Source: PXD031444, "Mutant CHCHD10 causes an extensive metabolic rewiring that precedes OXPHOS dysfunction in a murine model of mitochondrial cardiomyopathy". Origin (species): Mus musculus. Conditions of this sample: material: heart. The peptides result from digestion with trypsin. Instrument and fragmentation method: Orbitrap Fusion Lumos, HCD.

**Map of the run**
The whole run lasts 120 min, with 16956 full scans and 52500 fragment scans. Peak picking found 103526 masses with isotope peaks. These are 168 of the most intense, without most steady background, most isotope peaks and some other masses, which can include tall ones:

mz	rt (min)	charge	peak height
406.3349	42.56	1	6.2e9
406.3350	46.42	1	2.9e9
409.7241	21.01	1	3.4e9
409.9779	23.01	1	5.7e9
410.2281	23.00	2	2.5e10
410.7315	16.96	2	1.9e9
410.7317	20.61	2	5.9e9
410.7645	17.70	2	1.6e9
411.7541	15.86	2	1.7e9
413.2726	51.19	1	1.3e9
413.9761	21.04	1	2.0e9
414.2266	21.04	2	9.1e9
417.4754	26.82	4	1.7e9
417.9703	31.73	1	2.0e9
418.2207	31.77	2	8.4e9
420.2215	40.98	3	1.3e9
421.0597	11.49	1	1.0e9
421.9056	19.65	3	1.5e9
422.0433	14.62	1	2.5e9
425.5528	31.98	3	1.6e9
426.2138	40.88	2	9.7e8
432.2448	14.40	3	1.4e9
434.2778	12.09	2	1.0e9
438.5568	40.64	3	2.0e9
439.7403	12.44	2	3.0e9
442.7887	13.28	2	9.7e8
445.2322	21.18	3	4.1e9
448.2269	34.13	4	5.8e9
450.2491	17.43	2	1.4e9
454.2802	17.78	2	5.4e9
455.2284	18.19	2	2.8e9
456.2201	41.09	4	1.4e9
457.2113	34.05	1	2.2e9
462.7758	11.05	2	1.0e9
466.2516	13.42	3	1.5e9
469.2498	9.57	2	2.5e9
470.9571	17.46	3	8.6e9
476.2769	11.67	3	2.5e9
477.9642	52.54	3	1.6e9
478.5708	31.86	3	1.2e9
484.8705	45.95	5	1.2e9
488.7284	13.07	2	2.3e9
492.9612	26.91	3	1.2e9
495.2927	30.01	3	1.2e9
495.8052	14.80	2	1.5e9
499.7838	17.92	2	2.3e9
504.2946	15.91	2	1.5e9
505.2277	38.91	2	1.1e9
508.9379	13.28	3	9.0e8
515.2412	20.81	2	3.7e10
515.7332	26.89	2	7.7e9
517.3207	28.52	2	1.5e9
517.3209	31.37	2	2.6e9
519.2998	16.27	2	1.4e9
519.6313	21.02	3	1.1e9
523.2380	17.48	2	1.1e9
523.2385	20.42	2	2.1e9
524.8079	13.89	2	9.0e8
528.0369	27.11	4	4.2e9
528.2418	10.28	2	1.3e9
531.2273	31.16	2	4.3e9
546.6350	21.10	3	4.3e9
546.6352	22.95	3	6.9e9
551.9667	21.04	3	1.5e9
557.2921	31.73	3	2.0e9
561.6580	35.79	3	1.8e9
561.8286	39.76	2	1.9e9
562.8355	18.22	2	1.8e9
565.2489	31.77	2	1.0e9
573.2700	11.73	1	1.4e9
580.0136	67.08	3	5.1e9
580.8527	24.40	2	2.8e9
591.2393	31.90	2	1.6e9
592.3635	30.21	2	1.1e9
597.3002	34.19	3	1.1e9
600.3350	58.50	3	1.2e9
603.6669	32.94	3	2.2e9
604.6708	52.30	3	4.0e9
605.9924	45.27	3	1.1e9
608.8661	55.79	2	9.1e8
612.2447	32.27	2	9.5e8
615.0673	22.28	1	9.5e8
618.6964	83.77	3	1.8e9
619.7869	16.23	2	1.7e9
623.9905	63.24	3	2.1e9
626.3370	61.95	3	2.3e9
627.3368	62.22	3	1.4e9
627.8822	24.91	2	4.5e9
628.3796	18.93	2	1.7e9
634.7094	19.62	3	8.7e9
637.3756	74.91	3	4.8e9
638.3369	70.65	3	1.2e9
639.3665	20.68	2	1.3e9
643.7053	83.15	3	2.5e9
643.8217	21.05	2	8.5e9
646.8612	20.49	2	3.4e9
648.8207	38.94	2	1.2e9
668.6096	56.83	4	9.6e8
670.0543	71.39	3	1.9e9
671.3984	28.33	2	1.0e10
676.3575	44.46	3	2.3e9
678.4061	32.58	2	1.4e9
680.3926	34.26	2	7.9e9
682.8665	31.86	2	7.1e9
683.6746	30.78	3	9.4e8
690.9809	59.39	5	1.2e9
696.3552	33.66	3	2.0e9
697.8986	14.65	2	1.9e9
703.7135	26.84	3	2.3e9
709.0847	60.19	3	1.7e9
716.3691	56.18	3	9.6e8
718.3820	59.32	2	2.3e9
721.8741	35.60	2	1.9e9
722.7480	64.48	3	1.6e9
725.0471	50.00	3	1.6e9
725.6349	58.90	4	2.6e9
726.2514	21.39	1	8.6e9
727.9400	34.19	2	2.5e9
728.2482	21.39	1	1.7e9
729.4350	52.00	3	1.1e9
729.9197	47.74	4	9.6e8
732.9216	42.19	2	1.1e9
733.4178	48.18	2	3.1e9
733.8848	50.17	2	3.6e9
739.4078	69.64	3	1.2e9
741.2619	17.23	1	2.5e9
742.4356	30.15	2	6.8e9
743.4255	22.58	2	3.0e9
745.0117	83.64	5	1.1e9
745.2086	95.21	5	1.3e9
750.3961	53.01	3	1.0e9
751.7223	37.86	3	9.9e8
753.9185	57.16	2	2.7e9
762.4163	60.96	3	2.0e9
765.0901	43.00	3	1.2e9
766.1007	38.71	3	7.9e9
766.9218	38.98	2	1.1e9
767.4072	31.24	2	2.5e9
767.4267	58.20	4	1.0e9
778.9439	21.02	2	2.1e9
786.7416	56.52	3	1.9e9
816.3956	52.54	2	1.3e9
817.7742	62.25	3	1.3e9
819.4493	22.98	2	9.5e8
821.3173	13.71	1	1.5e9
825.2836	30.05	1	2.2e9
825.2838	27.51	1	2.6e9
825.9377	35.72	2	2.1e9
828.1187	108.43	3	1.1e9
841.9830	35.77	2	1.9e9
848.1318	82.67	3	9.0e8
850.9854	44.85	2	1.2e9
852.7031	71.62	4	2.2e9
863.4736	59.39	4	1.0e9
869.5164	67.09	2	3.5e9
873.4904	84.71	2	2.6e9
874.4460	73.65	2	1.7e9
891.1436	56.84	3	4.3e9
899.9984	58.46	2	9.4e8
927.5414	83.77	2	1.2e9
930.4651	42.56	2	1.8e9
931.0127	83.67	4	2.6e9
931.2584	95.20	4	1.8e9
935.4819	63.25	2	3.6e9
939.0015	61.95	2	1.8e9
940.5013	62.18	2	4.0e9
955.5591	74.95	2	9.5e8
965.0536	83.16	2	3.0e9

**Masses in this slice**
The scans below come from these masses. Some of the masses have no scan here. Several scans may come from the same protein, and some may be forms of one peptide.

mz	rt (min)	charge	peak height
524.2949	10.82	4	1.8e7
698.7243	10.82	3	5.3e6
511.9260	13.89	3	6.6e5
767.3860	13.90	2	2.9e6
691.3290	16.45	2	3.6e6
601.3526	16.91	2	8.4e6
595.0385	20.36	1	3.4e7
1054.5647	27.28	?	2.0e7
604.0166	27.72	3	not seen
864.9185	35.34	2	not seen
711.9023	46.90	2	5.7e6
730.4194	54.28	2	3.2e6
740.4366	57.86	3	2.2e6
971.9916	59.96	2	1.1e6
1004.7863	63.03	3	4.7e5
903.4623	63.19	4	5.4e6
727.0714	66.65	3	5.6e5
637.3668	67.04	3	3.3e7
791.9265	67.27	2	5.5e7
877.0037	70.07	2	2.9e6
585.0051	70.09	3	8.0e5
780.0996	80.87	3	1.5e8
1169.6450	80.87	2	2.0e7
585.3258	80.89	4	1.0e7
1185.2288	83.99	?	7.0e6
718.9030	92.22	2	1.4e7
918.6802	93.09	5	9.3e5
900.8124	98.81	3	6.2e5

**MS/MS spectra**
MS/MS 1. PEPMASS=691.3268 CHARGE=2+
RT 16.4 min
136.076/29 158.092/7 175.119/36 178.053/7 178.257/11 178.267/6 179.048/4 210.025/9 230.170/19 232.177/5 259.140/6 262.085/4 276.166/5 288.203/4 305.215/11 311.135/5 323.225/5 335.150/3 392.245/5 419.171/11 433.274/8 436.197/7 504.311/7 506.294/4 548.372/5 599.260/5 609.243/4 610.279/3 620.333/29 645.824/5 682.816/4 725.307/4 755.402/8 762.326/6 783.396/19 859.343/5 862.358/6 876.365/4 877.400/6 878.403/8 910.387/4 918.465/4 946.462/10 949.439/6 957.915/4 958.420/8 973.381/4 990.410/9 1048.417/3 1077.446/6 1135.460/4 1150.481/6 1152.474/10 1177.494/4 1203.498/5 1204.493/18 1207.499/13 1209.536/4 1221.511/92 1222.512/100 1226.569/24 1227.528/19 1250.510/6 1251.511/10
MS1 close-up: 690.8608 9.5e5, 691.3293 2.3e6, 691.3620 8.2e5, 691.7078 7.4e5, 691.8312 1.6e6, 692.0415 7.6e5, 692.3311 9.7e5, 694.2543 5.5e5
Likeliest peptide: (tmtpro)-SNNYYC(cam)TR 0.99
Interpreted peaks: 136.08 is immonium Y, 158.09 is y1-NH3, 175.12 is y1, 259.14 is y2-NH3, 276.17 is y2, 305.22 is whole tag, 392.25 is b1, 419.17 is y3-NH3, 436.20 is y3, 506.29 is b2, 599.26 is y4, 620.33 is b3, 682.82 is precursor-NH3 2+, 755.40 is a4, 762.33 is y5, 783.40 is b4, 859.34 is y6-NH3, 876.37 is y6, 918.47 is a5, 946.46 is b5, 973.38 is y7-NH3, 990.41 is y7

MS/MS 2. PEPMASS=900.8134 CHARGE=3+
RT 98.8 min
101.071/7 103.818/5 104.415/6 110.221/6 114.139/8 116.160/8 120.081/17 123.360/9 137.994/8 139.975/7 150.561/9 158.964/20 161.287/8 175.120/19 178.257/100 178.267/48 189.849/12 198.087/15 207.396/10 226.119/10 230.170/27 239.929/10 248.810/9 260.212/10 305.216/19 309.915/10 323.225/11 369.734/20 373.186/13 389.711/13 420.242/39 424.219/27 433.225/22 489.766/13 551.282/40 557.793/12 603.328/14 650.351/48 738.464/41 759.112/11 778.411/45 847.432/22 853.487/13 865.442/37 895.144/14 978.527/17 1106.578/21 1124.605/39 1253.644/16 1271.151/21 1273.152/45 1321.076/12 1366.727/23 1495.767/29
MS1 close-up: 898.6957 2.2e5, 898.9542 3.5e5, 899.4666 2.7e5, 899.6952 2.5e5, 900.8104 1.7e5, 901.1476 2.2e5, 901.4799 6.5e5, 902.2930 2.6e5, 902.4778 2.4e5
Likeliest peptide: (tmtpro)-DMVQSIQVELEAEADK(tmtpro)MR 0.99
Interpreted peaks: 101.07 is immonium Q, 175.12 is y1, 305.22 is whole tag, 369.73 is y3 2+, 420.24 is b1, 551.28 is b2, 650.35 is b3, 738.46 is y3, 778.41 is b4, 847.43 is b5-H2O, 853.49 is y4, 865.44 is b5, 895.14 is precursor-NH3 3+, 978.53 is b6, 1106.58 is b7, 1124.61 is y7, 1253.64 is y8, 1366.73 is y9, 1495.77 is y10

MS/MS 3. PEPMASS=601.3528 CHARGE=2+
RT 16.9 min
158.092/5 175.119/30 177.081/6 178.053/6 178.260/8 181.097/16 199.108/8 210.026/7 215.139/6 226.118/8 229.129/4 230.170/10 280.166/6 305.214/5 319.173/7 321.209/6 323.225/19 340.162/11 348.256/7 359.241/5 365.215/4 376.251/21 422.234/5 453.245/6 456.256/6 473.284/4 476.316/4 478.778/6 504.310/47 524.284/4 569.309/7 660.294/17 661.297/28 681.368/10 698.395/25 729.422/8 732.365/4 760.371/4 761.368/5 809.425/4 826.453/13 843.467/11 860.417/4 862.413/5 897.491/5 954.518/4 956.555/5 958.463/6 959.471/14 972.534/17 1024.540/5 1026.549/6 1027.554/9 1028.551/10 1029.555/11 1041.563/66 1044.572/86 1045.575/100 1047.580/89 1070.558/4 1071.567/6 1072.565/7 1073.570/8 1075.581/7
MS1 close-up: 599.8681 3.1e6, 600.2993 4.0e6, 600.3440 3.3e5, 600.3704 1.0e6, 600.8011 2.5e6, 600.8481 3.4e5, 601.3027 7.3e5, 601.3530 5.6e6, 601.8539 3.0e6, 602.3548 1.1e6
Likeliest peptide: (tmtpro)-AQPQNLAR 0.99
Interpreted peaks: 158.09 is y1-NH3, 175.12 is y1, 229.13 is y2-NH3, 305.21 is whole tag, 340.16 is internal-PQN, 348.26 is a1, 359.24 is y3, 376.25 is b1, 453.25 is internal-PQNL, 456.26 is y4-NH3, 473.28 is y4, 476.32 is a2, 504.31 is b2, 524.28 is internal-PQNLA, 681.37 is y6-NH3, 698.40 is y6, 729.42 is b4, 809.43 is y7-NH3, 826.45 is y7, 843.47 is b5, 956.56 is b6

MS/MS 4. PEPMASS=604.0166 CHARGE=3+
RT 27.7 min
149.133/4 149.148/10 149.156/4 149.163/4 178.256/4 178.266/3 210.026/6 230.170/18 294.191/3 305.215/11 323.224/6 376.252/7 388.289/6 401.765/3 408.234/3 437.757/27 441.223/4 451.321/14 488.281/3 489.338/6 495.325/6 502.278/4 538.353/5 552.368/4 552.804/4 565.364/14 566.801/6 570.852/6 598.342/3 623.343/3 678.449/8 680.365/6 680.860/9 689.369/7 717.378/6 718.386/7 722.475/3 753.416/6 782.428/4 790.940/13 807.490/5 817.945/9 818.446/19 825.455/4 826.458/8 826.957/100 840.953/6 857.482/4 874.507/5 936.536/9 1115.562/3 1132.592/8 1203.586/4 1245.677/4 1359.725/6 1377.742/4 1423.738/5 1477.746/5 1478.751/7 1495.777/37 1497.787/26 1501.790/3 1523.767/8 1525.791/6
Likeliest peptide: (tmtpro)-AIRNDEELNK(tmtpro) 0.99
Interpreted peaks: 305.22 is whole tag, 323.22 is b3 2+, 376.25 is b1, 437.76 is b5 2+, 451.32 is y1, 489.34 is b2, 502.28 is b6 2+, 565.36 is y2, 566.80 is b7 2+, 598.34 is precursor-NH3 3+, 623.34 is b8 2+, 678.45 is y3, 680.37 is b9 2+, 680.86 is b9 2+ isotope, 807.49 is y4, 857.48 is b5-NH3, 874.51 is b5, 936.54 is y5, 1115.56 is b7-NH3, 1132.59 is b7, 1245.68 is b8, 1359.73 is b9

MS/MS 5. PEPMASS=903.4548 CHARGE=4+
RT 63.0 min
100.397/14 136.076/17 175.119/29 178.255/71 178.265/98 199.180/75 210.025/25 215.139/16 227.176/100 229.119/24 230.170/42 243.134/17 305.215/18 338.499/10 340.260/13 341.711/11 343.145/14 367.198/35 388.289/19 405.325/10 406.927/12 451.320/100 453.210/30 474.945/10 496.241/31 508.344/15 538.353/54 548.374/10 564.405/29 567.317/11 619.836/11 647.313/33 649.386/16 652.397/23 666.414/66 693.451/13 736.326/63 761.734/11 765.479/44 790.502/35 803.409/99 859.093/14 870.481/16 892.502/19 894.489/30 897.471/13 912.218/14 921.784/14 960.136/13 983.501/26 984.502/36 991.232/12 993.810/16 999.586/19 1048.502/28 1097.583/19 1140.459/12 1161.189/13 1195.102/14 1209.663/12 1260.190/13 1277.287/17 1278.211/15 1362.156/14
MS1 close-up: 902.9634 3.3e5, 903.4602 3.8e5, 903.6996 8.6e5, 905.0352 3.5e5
Likeliest peptide: no confident match

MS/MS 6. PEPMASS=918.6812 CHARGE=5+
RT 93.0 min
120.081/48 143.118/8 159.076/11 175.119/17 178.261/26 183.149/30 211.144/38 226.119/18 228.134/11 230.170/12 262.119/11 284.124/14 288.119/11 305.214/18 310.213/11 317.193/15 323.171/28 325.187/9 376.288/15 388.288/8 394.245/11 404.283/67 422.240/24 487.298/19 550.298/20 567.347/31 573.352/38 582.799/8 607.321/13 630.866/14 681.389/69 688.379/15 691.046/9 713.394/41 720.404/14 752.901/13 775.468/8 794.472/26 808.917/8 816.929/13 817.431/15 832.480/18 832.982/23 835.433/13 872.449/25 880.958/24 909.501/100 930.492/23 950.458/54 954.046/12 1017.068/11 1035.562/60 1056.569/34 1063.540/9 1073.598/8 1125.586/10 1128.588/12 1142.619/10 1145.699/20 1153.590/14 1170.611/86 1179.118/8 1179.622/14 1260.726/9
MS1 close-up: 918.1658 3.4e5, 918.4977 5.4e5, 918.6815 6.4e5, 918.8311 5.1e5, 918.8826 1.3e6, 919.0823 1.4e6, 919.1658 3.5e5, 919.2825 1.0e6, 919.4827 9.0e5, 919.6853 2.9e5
Likeliest peptide: (tmtpro)-VYNLDFNPPQVQGIDDITGEPLVQQEDDK(tmtpro)PEAVAAR 0.99
Interpreted peaks: 120.08 is immonium F, 159.08 is internal-TG, 175.12 is y1, 183.15 is internal-PL-CO, 211.14 is internal-PL, 226.12 is internal-PQ, 228.13 is internal-NL, 262.12 is internal-FN, 284.12 is internal-GEP, 288.12 is internal-TGE, 305.21 is whole tag, 310.21 is internal-PLV, 317.19 is y3, 323.17 is internal-PPQ, 325.19 is internal-PQV, 376.29 is a1, 404.28 is b1, 422.24 is internal-PPQV, 487.30 is y5, 550.30 is internal-PPQVQ, 567.35 is b2, 573.35 is y8 2+, 607.32 is internal-PPQVQG, 630.87 is y9 2+, 681.39 is b3, 688.38 is y10 2+, 713.39 is y7, 752.90 is y11 2+, 794.47 is b4, 816.93 is y12 2+, 817.43 is y12 2+ isotope, 872.45 is y13-NH3 2+, 880.96 is y13 2+, 909.50 is b5, 930.49 is y14 2+, 1035.56 is y16 2+, 1056.57 is b6, 1128.59 is y18 2+, 1142.62 is a7, 1145.70 is y8, 1153.59 is b7-NH3, 1170.61 is b7, 1179.12 is y19 2+, 1179.62 is y19 2+ isotope, 1260.73 is y9

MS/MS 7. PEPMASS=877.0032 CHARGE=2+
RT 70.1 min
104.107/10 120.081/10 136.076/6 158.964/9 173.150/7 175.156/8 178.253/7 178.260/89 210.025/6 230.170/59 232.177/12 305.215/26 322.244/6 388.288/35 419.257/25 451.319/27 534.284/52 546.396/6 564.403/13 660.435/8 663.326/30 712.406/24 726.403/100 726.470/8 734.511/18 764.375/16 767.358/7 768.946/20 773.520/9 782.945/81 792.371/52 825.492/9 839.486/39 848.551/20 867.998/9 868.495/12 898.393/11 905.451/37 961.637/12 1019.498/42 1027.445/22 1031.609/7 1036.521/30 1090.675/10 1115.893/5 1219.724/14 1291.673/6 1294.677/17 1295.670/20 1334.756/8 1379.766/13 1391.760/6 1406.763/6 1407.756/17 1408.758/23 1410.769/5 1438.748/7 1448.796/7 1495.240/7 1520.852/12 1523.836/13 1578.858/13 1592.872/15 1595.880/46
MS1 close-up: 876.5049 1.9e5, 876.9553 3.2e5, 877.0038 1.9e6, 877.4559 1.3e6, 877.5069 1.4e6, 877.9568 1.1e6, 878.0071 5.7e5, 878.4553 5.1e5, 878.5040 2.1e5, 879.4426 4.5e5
Likeliest peptide: (tmtpro)-NDEELNK(tmtpro)LLG 0.99
Interpreted peaks: 305.22 is whole tag, 419.26 is b1, 534.28 is b2, 546.40 is internal-K(tmtpro)L, 660.44 is internal-LNK(tmtpro), 663.33 is b3, 726.40 is b7 2+, 734.51 is y4, 764.38 is a4, 773.52 is internal-LNK(tmtpro)L, 782.95 is b8 2+, 792.37 is b4, 839.49 is b9 2+, 848.55 is y5, 868.00 is precursor-H2O 2+, 868.50 is precursor-NH3 2+, 905.45 is b5, 961.64 is y6, 1019.50 is b6, 1090.68 is y7, 1219.72 is y8, 1334.76 is y9

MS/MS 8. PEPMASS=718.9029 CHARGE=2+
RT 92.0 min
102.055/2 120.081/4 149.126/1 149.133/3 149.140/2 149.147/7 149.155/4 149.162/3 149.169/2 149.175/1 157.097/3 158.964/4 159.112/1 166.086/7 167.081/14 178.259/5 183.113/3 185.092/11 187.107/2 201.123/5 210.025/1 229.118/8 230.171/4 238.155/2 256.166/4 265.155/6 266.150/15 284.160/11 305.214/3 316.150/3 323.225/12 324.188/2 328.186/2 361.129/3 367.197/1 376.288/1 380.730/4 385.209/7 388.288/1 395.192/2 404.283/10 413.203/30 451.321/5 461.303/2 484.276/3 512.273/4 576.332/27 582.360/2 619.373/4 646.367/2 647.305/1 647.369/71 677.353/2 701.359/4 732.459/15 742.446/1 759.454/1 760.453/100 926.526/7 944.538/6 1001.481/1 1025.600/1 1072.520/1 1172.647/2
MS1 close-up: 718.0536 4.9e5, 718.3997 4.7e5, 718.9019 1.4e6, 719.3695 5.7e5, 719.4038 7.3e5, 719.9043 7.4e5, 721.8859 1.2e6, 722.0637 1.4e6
Likeliest peptide: (tmtpro)-VGDAIPSVEVF 0.99
Interpreted peaks: 102.06 is immonium E, 120.08 is immonium F, 157.10 is internal-PS-CO, 159.11 is internal-SV-CO, 166.09 is y1, 167.08 is internal-PS-H2O, 185.09 is internal-PS, 187.11 is internal-SV, 201.12 is internal-VE-CO, 229.12 is internal-VE, 265.16 is y2, 266.15 is internal-PSV-H2O, 284.16 is internal-PSV, 305.21 is whole tag, 316.15 is internal-SVE, 328.19 is internal-VEV, 376.29 is a1, 404.28 is b1, 413.20 is internal-PSVE, 461.30 is b2, 512.27 is internal-PSVEV, 576.33 is b3, 619.37 is a4, 647.37 is b4, 677.35 is y6, 732.46 is a5, 742.45 is b5-H2O, 760.45 is b5, 926.53 is b7-H2O, 944.54 is b7, 1025.60 is b8-H2O, 1172.65 is b9

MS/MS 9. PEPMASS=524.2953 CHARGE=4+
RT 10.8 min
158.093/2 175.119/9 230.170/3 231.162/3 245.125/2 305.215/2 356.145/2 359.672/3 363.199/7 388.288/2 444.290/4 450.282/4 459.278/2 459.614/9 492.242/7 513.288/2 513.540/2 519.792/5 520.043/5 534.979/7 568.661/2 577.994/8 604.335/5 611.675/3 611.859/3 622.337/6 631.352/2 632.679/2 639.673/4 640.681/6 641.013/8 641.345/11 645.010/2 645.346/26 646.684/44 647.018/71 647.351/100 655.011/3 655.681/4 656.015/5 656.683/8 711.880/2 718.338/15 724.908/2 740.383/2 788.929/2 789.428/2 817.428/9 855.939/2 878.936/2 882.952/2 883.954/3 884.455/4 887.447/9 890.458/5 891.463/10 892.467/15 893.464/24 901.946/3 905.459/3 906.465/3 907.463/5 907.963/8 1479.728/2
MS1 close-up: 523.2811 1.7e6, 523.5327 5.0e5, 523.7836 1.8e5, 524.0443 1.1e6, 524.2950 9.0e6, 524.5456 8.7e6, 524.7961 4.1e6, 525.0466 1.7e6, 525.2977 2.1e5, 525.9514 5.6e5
Likeliest peptide: (tmtpro)-RPGGSQGK(tmtpro)PEETSR 0.99
Interpreted peaks: 158.09 is y1-NH3, 175.12 is y1, 231.16 is b1 2+, 245.13 is y2-NH3, 305.22 is whole tag, 359.67 is y6 2+, 363.20 is y3, 459.61 is b8 3+, 492.24 is y4, 519.79 is precursor-H2O 4+, 520.04 is precursor-NH3 4+, 534.98 is b10 3+, 577.99 is b11 3+, 604.34 is y8 2+, 611.68 is b12 3+, 640.68 is b13 3+, 641.01 is b13 3+ isotope, 641.35 is b13 3+ 2nd isotope, 711.88 is y10 2+, 718.34 is y6, 817.43 is y13 2+

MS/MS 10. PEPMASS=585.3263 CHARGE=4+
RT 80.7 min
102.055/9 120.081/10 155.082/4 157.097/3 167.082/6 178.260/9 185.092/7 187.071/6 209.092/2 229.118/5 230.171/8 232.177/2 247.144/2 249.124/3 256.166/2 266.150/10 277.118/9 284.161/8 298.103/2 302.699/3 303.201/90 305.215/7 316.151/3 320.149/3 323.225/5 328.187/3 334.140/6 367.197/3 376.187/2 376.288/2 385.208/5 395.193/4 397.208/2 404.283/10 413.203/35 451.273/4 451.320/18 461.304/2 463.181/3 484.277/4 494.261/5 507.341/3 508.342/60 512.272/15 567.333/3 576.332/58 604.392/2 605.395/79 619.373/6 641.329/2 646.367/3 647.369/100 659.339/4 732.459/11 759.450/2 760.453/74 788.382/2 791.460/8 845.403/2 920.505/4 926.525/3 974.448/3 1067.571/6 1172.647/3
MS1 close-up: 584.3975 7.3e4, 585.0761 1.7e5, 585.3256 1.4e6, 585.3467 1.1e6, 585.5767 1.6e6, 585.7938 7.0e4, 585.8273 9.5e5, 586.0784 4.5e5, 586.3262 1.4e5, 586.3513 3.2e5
Compared with scan 8, the neutral mass is about 901.48 Da heavier. Recurring here: that scan's b1, b2, b3, b4, b5 and b9. Moved by the same mass: that scan's y1 to 1067.57 (y7 here).
Likeliest peptide: (tmtpro)-VGDAIPSVEVFEGEPGK(tmtpro) 0.99
Interpreted peaks: 102.06 is immonium E, 120.08 is immonium F, 155.08 is internal-PG, 157.10 is internal-PS-CO, 167.08 is internal-PS-H2O, 185.09 is internal-PS, 187.07 is internal-DA, 229.12 is internal-VE, 247.14 is internal-VF, 249.12 is internal-FE-CO, 266.15 is internal-PSV-H2O, 277.12 is internal-FE, 284.16 is internal-PSV, 303.20 is y3 2+, 305.22 is whole tag, 316.15 is internal-SVE, 328.19 is internal-VEV, 334.14 is internal-FEG, 376.19 is internal-EVF, 376.29 is a1, 397.21 is internal-DAIP, 404.28 is b1, 413.20 is internal-PSVE, 451.32 is y1, 461.30 is b2, 463.18 is internal-FEGE, 508.34 is y2, 512.27 is internal-PSVEV, 576.33 is b3, 605.40 is y3, 619.37 is a4, 647.37 is b4, 659.34 is internal-PSVEVF, 732.46 is a5, 760.45 is b5, 791.46 is y5, 920.51 is y6, 926.53 is b7-H2O, 1067.57 is y7, 1172.65 is b9

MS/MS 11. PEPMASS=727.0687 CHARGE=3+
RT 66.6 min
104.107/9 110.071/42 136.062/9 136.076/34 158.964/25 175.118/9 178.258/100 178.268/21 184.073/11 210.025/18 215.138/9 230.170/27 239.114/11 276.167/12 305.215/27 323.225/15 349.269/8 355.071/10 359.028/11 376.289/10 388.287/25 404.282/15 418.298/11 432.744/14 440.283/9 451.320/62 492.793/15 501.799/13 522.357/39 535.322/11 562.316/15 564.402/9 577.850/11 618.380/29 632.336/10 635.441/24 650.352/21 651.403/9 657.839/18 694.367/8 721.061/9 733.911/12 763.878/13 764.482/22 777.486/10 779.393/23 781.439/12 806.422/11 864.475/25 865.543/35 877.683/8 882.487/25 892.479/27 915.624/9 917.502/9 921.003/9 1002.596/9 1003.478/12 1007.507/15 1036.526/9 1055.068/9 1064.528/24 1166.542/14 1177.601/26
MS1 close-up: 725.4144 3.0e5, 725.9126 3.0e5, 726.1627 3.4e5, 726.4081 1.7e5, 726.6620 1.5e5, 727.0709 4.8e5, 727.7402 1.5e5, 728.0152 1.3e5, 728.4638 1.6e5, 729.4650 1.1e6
Likeliest peptide: (tmtpro)-VMDELN(deam)GLHTELAK(tmtpro) 0.99
Interpreted peaks: 110.07 is immonium H, 239.11 is internal-HT, 305.22 is whole tag, 376.29 is a1, 404.28 is b1, 451.32 is y1, 492.79 is y6-H2O 2+, 501.80 is y6 2+, 522.36 is y2, 535.32 is b2, 577.85 is y8-H2O 2+, 632.34 is b3-H2O, 635.44 is y3, 650.35 is b3, 657.84 is b9 2+, 721.06 is precursor-H2O 3+, 763.88 is b11-H2O 2+, 764.48 is y4, 779.39 is b4, 865.54 is y5, 892.48 is b5, 1002.60 is y6, 1007.51 is b6, 1036.53 is a7, 1064.53 is b7, 1177.60 is b8

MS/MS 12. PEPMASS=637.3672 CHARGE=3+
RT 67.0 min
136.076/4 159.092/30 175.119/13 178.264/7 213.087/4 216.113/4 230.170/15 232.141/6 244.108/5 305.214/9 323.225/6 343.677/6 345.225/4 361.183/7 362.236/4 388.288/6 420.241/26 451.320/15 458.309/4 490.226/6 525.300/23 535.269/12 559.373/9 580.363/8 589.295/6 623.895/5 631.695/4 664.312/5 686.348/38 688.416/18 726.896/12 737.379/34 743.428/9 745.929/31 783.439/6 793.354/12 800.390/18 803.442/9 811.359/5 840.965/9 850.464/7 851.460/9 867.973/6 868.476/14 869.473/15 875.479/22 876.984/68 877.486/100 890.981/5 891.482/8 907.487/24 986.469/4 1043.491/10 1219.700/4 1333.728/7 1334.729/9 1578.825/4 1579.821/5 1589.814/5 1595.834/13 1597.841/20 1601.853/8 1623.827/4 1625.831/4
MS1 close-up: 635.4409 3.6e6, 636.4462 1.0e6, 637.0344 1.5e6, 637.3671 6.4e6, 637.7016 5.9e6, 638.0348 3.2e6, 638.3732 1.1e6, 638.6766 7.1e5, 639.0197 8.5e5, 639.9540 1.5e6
Likeliest peptide: (tmtpro)-N(deam)DEELNK(tmtpro)LLGR 0.99
Interpreted peaks: 175.12 is y1, 232.14 is y2, 305.21 is whole tag, 345.23 is y3, 420.24 is b1, 458.31 is y4, 535.27 is b2, 559.37 is y7 2+, 623.90 is y8 2+, 631.70 is precursor-NH3 3+, 664.31 is b3, 688.42 is y9 2+, 726.90 is b7 2+, 745.93 is y10 2+, 783.44 is b8 2+, 793.35 is b4

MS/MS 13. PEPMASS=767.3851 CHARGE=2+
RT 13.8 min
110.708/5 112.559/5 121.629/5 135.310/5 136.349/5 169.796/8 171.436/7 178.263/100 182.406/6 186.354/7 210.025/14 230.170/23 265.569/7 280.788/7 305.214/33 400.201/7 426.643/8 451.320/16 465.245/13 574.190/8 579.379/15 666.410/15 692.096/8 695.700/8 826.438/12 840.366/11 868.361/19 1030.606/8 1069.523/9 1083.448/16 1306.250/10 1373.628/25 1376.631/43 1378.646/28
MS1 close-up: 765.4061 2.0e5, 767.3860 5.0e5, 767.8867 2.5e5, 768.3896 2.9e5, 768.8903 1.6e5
Likeliest peptide: (tmtpro)-C(cam)ENC(cam)SGAK(tmtpro) 0.99
Interpreted peaks: 305.21 is whole tag, 451.32 is y1, 465.25 is b1, 579.38 is y3, 666.41 is y4, 826.44 is y5, 840.37 is a4, 868.36 is b4, 1069.52 is y7, 1083.45 is b7

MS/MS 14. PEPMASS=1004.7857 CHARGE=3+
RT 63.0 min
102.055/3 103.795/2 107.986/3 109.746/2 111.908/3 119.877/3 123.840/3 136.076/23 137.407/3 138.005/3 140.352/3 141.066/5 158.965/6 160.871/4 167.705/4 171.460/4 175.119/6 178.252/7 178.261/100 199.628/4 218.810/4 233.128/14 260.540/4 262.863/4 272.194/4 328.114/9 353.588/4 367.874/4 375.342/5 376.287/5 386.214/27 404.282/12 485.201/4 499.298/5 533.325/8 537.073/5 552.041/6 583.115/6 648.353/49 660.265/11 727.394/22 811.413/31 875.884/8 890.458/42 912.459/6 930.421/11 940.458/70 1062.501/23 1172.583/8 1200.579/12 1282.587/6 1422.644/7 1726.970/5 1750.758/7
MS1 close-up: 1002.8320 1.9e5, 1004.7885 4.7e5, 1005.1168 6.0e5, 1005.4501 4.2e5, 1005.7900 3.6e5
Likeliest peptide: not identified

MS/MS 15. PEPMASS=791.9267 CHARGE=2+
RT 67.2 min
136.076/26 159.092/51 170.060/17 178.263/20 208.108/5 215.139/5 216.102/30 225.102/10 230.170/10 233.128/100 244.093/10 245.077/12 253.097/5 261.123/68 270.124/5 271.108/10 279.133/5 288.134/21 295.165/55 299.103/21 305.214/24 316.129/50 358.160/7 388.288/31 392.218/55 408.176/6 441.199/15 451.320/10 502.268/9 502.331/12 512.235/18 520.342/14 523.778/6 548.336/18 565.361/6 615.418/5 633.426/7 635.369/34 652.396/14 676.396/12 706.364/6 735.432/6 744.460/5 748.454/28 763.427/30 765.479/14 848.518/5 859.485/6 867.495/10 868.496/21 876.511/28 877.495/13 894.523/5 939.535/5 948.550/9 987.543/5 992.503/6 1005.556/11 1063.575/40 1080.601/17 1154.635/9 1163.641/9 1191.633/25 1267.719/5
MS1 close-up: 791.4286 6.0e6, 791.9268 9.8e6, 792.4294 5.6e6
Likeliest peptide: WELSK(tmtpro)DQPYL 0.99
Interpreted peaks: 136.08 is immonium Y, 159.09 is immonium W, 288.13 is a2, 295.17 is y2, 305.21 is whole tag, 316.13 is b2, 392.22 is y3, 502.27 is y4-H2O, 523.78 is b6-NH3 2+, 615.42 is internal-LSK(tmtpro)-H2O, 633.43 is internal-LSK(tmtpro), 635.37 is internal-SK(tmtpro)D, 676.40 is internal-K(tmtpro)DQ, 748.45 is internal-LSK(tmtpro)D, 763.43 is internal-SK(tmtpro)DQ, 948.55 is b5, 1063.58 is b6, 1154.64 is y7, 1163.64 is a7, 1191.63 is b7, 1267.72 is y8

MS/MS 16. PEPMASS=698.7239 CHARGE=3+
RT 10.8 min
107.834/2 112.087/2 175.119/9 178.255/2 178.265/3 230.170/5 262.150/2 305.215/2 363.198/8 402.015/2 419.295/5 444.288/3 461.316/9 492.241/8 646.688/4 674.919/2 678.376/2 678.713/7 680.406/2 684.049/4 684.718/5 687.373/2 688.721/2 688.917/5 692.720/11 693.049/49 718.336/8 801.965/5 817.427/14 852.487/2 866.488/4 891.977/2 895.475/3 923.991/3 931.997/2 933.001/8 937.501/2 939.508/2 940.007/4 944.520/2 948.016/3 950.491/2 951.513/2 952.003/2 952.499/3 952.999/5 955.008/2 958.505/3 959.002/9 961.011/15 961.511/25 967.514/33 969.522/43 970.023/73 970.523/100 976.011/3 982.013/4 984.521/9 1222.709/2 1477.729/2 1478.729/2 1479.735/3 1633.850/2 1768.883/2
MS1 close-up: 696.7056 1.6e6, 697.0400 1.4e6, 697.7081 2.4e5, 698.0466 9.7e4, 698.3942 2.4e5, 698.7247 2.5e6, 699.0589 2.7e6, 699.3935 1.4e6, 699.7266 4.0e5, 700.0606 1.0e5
The same neutral mass as scan 9, at another charge and at about the same time. The peaks in common include scan 9's y1, y3, y4, y6 and y13 2+.
Likeliest peptide: (tmtpro)-RPGGSQGK(tmtpro)PEETSR 0.99
Interpreted peaks: 112.09 is immonium R-NH3, 175.12 is y1, 262.15 is y2, 305.22 is whole tag, 363.20 is y3, 461.32 is b1, 492.24 is y4, 680.41 is b8-NH3 2+, 688.92 is b8 2+, 692.72 is precursor-H2O 3+, 693.05 is precursor-NH3 3+, 718.34 is y6, 801.97 is b10 2+, 817.43 is y13 2+, 866.49 is b11 2+, 944.52 is b7, 951.51 is b13-H2O 2+, 952.00 is b13-NH3 2+, 952.50 is b13-NH3 2+ isotope, 953.00 is b13-NH3 2+ 2nd isotope, 1633.85 is y13

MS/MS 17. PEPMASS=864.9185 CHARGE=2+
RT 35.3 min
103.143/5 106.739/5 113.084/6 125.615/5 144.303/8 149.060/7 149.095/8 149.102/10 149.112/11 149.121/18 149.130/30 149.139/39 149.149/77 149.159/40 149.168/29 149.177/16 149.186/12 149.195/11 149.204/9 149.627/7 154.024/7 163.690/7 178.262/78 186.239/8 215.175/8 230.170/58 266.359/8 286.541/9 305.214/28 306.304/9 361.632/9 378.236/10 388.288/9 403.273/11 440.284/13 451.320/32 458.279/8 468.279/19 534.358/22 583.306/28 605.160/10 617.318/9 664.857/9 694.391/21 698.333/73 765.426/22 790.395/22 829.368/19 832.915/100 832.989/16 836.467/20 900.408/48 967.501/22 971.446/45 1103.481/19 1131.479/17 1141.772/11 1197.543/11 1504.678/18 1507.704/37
Likeliest peptide: (tmtpro)-YDDMAAC(cam)M(ox)K(tmtpro) 0.99
Interpreted peaks: 305.21 is whole tag, 440.28 is a1, 451.32 is y1, 468.28 is b1, 534.36 is y2-CH4SO, 583.31 is b2, 694.39 is y3-CH4SO, 698.33 is b3, 765.43 is y4-CH4SO, 829.37 is b4, 832.92 is precursor-CH4SO 2+, 836.47 is y5-CH4SO, 900.41 is b5, 967.50 is y6-CH4SO, 971.45 is b6, 1103.48 is a7, 1131.48 is b7

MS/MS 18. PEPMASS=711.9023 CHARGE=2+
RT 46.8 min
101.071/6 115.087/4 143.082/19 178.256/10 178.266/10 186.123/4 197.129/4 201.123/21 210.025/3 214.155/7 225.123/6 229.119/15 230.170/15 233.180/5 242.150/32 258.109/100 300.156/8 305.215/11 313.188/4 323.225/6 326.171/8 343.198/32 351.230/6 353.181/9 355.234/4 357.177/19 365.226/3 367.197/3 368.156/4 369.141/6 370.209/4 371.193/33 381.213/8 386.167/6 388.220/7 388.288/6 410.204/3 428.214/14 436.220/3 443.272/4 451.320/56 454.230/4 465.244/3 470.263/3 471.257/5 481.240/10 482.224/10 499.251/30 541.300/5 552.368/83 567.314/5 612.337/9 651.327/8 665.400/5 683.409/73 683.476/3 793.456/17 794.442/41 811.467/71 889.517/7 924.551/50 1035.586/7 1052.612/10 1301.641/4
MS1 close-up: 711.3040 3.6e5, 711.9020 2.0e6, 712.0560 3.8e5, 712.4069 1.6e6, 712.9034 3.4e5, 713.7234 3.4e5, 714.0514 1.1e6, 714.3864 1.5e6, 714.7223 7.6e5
Likeliest peptide: AADLQIQMTK(tmtpro) 0.99
Interpreted peaks: 101.07 is immonium Q, 115.09 is a2, 143.08 is b2, 201.12 is internal-DL-CO, 214.16 is internal-LQ-CO, 229.12 is internal-DL, 242.15 is internal-LQ, 258.11 is b3, 300.16 is internal-ADL, 305.22 is whole tag, 343.20 is a4, 353.18 is b4-H2O, 355.23 is internal-LQI, 357.18 is internal-DLQ, 370.21 is internal-QIQ, 371.19 is b4, 428.21 is internal-ADLQ, 451.32 is y1, 470.26 is internal-DLQI, 471.26 is a5, 481.24 is b5-H2O, 482.22 is b5-NH3, 499.25 is b5, 552.37 is y2, 612.34 is b6, 665.40 is y3-H2O, 683.41 is y3, 793.46 is y4-H2O, 794.44 is y4-NH3, 811.47 is y4, 924.55 is y5, 1035.59 is y6-NH3, 1052.61 is y6

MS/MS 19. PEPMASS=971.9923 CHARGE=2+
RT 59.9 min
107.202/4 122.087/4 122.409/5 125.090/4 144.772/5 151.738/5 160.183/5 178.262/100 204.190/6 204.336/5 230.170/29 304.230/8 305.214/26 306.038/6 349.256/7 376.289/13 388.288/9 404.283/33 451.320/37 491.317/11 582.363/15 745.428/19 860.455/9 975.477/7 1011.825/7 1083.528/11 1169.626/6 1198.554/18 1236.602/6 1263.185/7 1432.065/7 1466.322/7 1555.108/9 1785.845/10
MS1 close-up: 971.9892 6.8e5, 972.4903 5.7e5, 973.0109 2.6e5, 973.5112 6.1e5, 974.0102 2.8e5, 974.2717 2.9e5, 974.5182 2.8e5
Likeliest peptide: unassigned

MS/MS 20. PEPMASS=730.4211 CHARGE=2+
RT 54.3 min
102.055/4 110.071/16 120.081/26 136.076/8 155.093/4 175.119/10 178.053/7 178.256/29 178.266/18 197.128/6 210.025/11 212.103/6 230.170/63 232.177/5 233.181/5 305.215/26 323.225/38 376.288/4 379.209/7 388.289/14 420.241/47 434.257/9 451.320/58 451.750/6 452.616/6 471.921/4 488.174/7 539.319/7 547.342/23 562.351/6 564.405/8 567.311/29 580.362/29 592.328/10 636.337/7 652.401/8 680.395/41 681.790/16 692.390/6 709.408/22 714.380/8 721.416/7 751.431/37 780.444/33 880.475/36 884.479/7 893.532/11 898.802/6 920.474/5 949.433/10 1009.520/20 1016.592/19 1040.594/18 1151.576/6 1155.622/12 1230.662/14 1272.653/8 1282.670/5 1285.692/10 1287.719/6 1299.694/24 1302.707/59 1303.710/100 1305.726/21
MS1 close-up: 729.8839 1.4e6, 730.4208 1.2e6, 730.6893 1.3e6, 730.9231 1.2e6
Likeliest peptide: (tmtpro)-DFLAEEK(tmtpro) 0.99
Interpreted peaks: 102.06 is immonium E, 120.08 is immonium F, 305.22 is whole tag, 420.24 is b1, 451.32 is y1, 539.32 is a2, 562.35 is y2-H2O, 567.31 is b2, 580.36 is y2, 652.40 is a3, 680.40 is b3, 709.41 is y3, 721.42 is precursor-H2O 2+, 751.43 is b4, 780.44 is y4, 880.48 is b5, 893.53 is y5, 1009.52 is b6, 1040.59 is y6

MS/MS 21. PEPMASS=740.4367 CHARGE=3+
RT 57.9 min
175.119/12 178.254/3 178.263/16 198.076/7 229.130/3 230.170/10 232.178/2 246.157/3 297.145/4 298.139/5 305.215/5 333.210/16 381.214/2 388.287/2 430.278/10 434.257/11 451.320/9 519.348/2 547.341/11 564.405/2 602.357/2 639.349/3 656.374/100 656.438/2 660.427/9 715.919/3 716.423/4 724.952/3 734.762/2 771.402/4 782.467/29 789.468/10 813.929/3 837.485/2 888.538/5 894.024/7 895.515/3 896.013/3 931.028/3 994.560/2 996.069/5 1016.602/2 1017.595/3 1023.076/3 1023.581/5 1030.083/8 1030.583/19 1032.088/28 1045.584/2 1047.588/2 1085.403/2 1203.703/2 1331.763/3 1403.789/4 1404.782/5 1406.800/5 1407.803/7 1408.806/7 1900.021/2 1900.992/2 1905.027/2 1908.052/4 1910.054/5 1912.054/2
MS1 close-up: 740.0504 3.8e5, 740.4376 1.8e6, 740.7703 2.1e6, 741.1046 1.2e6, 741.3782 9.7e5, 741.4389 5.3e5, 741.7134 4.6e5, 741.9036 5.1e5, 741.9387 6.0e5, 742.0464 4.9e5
Likeliest peptide: (tmtpro)-EIIEVQK(tmtpro)DPEALAR 0.99
Interpreted peaks: 175.12 is y1, 229.13 is y2-NH3, 246.16 is y2, 298.14 is internal-PEA, 305.22 is whole tag, 430.28 is y4, 434.26 is b1, 519.35 is a2, 547.34 is b2, 602.36 is y8 2+, 639.35 is y6-NH3, 656.37 is y6, 660.43 is b3, 715.92 is y10 2+, 716.42 is y10 2+ isotope, 724.95 is b7 2+, 734.76 is precursor-NH3 3+, 771.40 is y7, 782.47 is b8 2+, 789.47 is b4, 888.54 is b5, 895.52 is b10 2+, 896.01 is b10 2+ isotope, 931.03 is b11 2+, 1016.60 is b6, 1203.70 is y8, 1331.76 is y9

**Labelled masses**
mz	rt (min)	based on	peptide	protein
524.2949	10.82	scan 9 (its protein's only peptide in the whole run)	(tmtpro)-RPGGSQGK(tmtpro)PEETSR	Tmem143 (rests on one peptide)
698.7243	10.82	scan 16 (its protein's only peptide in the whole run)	(tmtpro)-RPGGSQGK(tmtpro)PEETSR	Tmem143 (rests on one peptide)
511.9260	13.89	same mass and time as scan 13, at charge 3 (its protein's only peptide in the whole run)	(tmtpro)-C(cam)ENC(cam)SGAK(tmtpro)	Dnaja4 (rests on one peptide)
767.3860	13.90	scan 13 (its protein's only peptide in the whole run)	(tmtpro)-C(cam)ENC(cam)SGAK(tmtpro)	Dnaja4 (rests on one peptide)
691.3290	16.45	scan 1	(tmtpro)-SNNYYC(cam)TR	Ndufa7
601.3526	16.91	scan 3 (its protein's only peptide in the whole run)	(tmtpro)-AQPQNLAR	Ubxn6 (rests on one peptide)
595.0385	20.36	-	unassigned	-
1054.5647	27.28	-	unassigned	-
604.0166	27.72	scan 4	(tmtpro)-AIRNDEELNK(tmtpro)	H2aj (or a close relative)
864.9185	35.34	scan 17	(tmtpro)-YDDMAAC(cam)M(ox)K(tmtpro)	Ywhaz
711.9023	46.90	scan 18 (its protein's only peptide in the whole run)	AADLQIQMTK(tmtpro)	Bcat2 (rests on one peptide)
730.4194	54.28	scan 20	(tmtpro)-DFLAEEK(tmtpro)	Rdh11
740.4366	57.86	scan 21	(tmtpro)-EIIEVQK(tmtpro)DPEALAR	Appl2
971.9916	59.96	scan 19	unassigned	-
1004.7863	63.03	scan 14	unassigned	-
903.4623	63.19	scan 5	unassigned	-
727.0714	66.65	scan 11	(tmtpro)-VMDELN(deam)GLHTELAK(tmtpro)	Appl2
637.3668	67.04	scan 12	(tmtpro)-N(deam)DEELNK(tmtpro)LLGR	H2aj (or a close relative)
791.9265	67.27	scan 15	WELSK(tmtpro)DQPYL	Ndufa7
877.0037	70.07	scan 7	(tmtpro)-NDEELNK(tmtpro)LLG	H2aj (or a close relative)
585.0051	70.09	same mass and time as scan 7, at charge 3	(tmtpro)-NDEELNK(tmtpro)LLG	H2aj (or a close relative)
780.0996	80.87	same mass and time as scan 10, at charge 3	(tmtpro)-VGDAIPSVEVFEGEPGK(tmtpro)	Prdx5
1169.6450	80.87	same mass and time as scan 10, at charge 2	(tmtpro)-VGDAIPSVEVFEGEPGK(tmtpro)	Prdx5
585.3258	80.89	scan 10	(tmtpro)-VGDAIPSVEVFEGEPGK(tmtpro)	Prdx5
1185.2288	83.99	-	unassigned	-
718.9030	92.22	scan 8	(tmtpro)-VGDAIPSVEVF	Prdx5
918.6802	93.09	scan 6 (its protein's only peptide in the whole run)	(tmtpro)-VYNLDFNPPQVQGIDDITGEPLVQQEDDK(tmtpro)PEAVAAR	Ak4 (rests on one peptide)
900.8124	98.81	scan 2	(tmtpro)-DMVQSIQVELEAEADK(tmtpro)MR	Appl2

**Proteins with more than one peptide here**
- Scans 1 and 15: 2 peptides of NADH dehydrogenase [ubiquinone] 1 alpha subcomplex subunit 7 (Ndufa7, Q9Z1P6). These scans cover residues 50-57 and 104-113 of its 113 residues.
- Scans 2, 11 and 21: 3 peptides of DCC-interacting protein 13-beta (Appl2, Q8K3G9). These scans cover residues 92-105, 231-248 and 612-625 of its 662 residues.
- Scans 4, 7 and 12: 3 peptides of Histone H2A.J (H2aj, Q8R1M2). These scans cover residues 87-100 of its 129 residues. Each could also come from a close relative.
- Scans 8 and 10: 2 peptides of Peroxiredoxin-5, mitochondrial (Prdx5, P99029). These scans cover residues 54-70 of its 210 residues.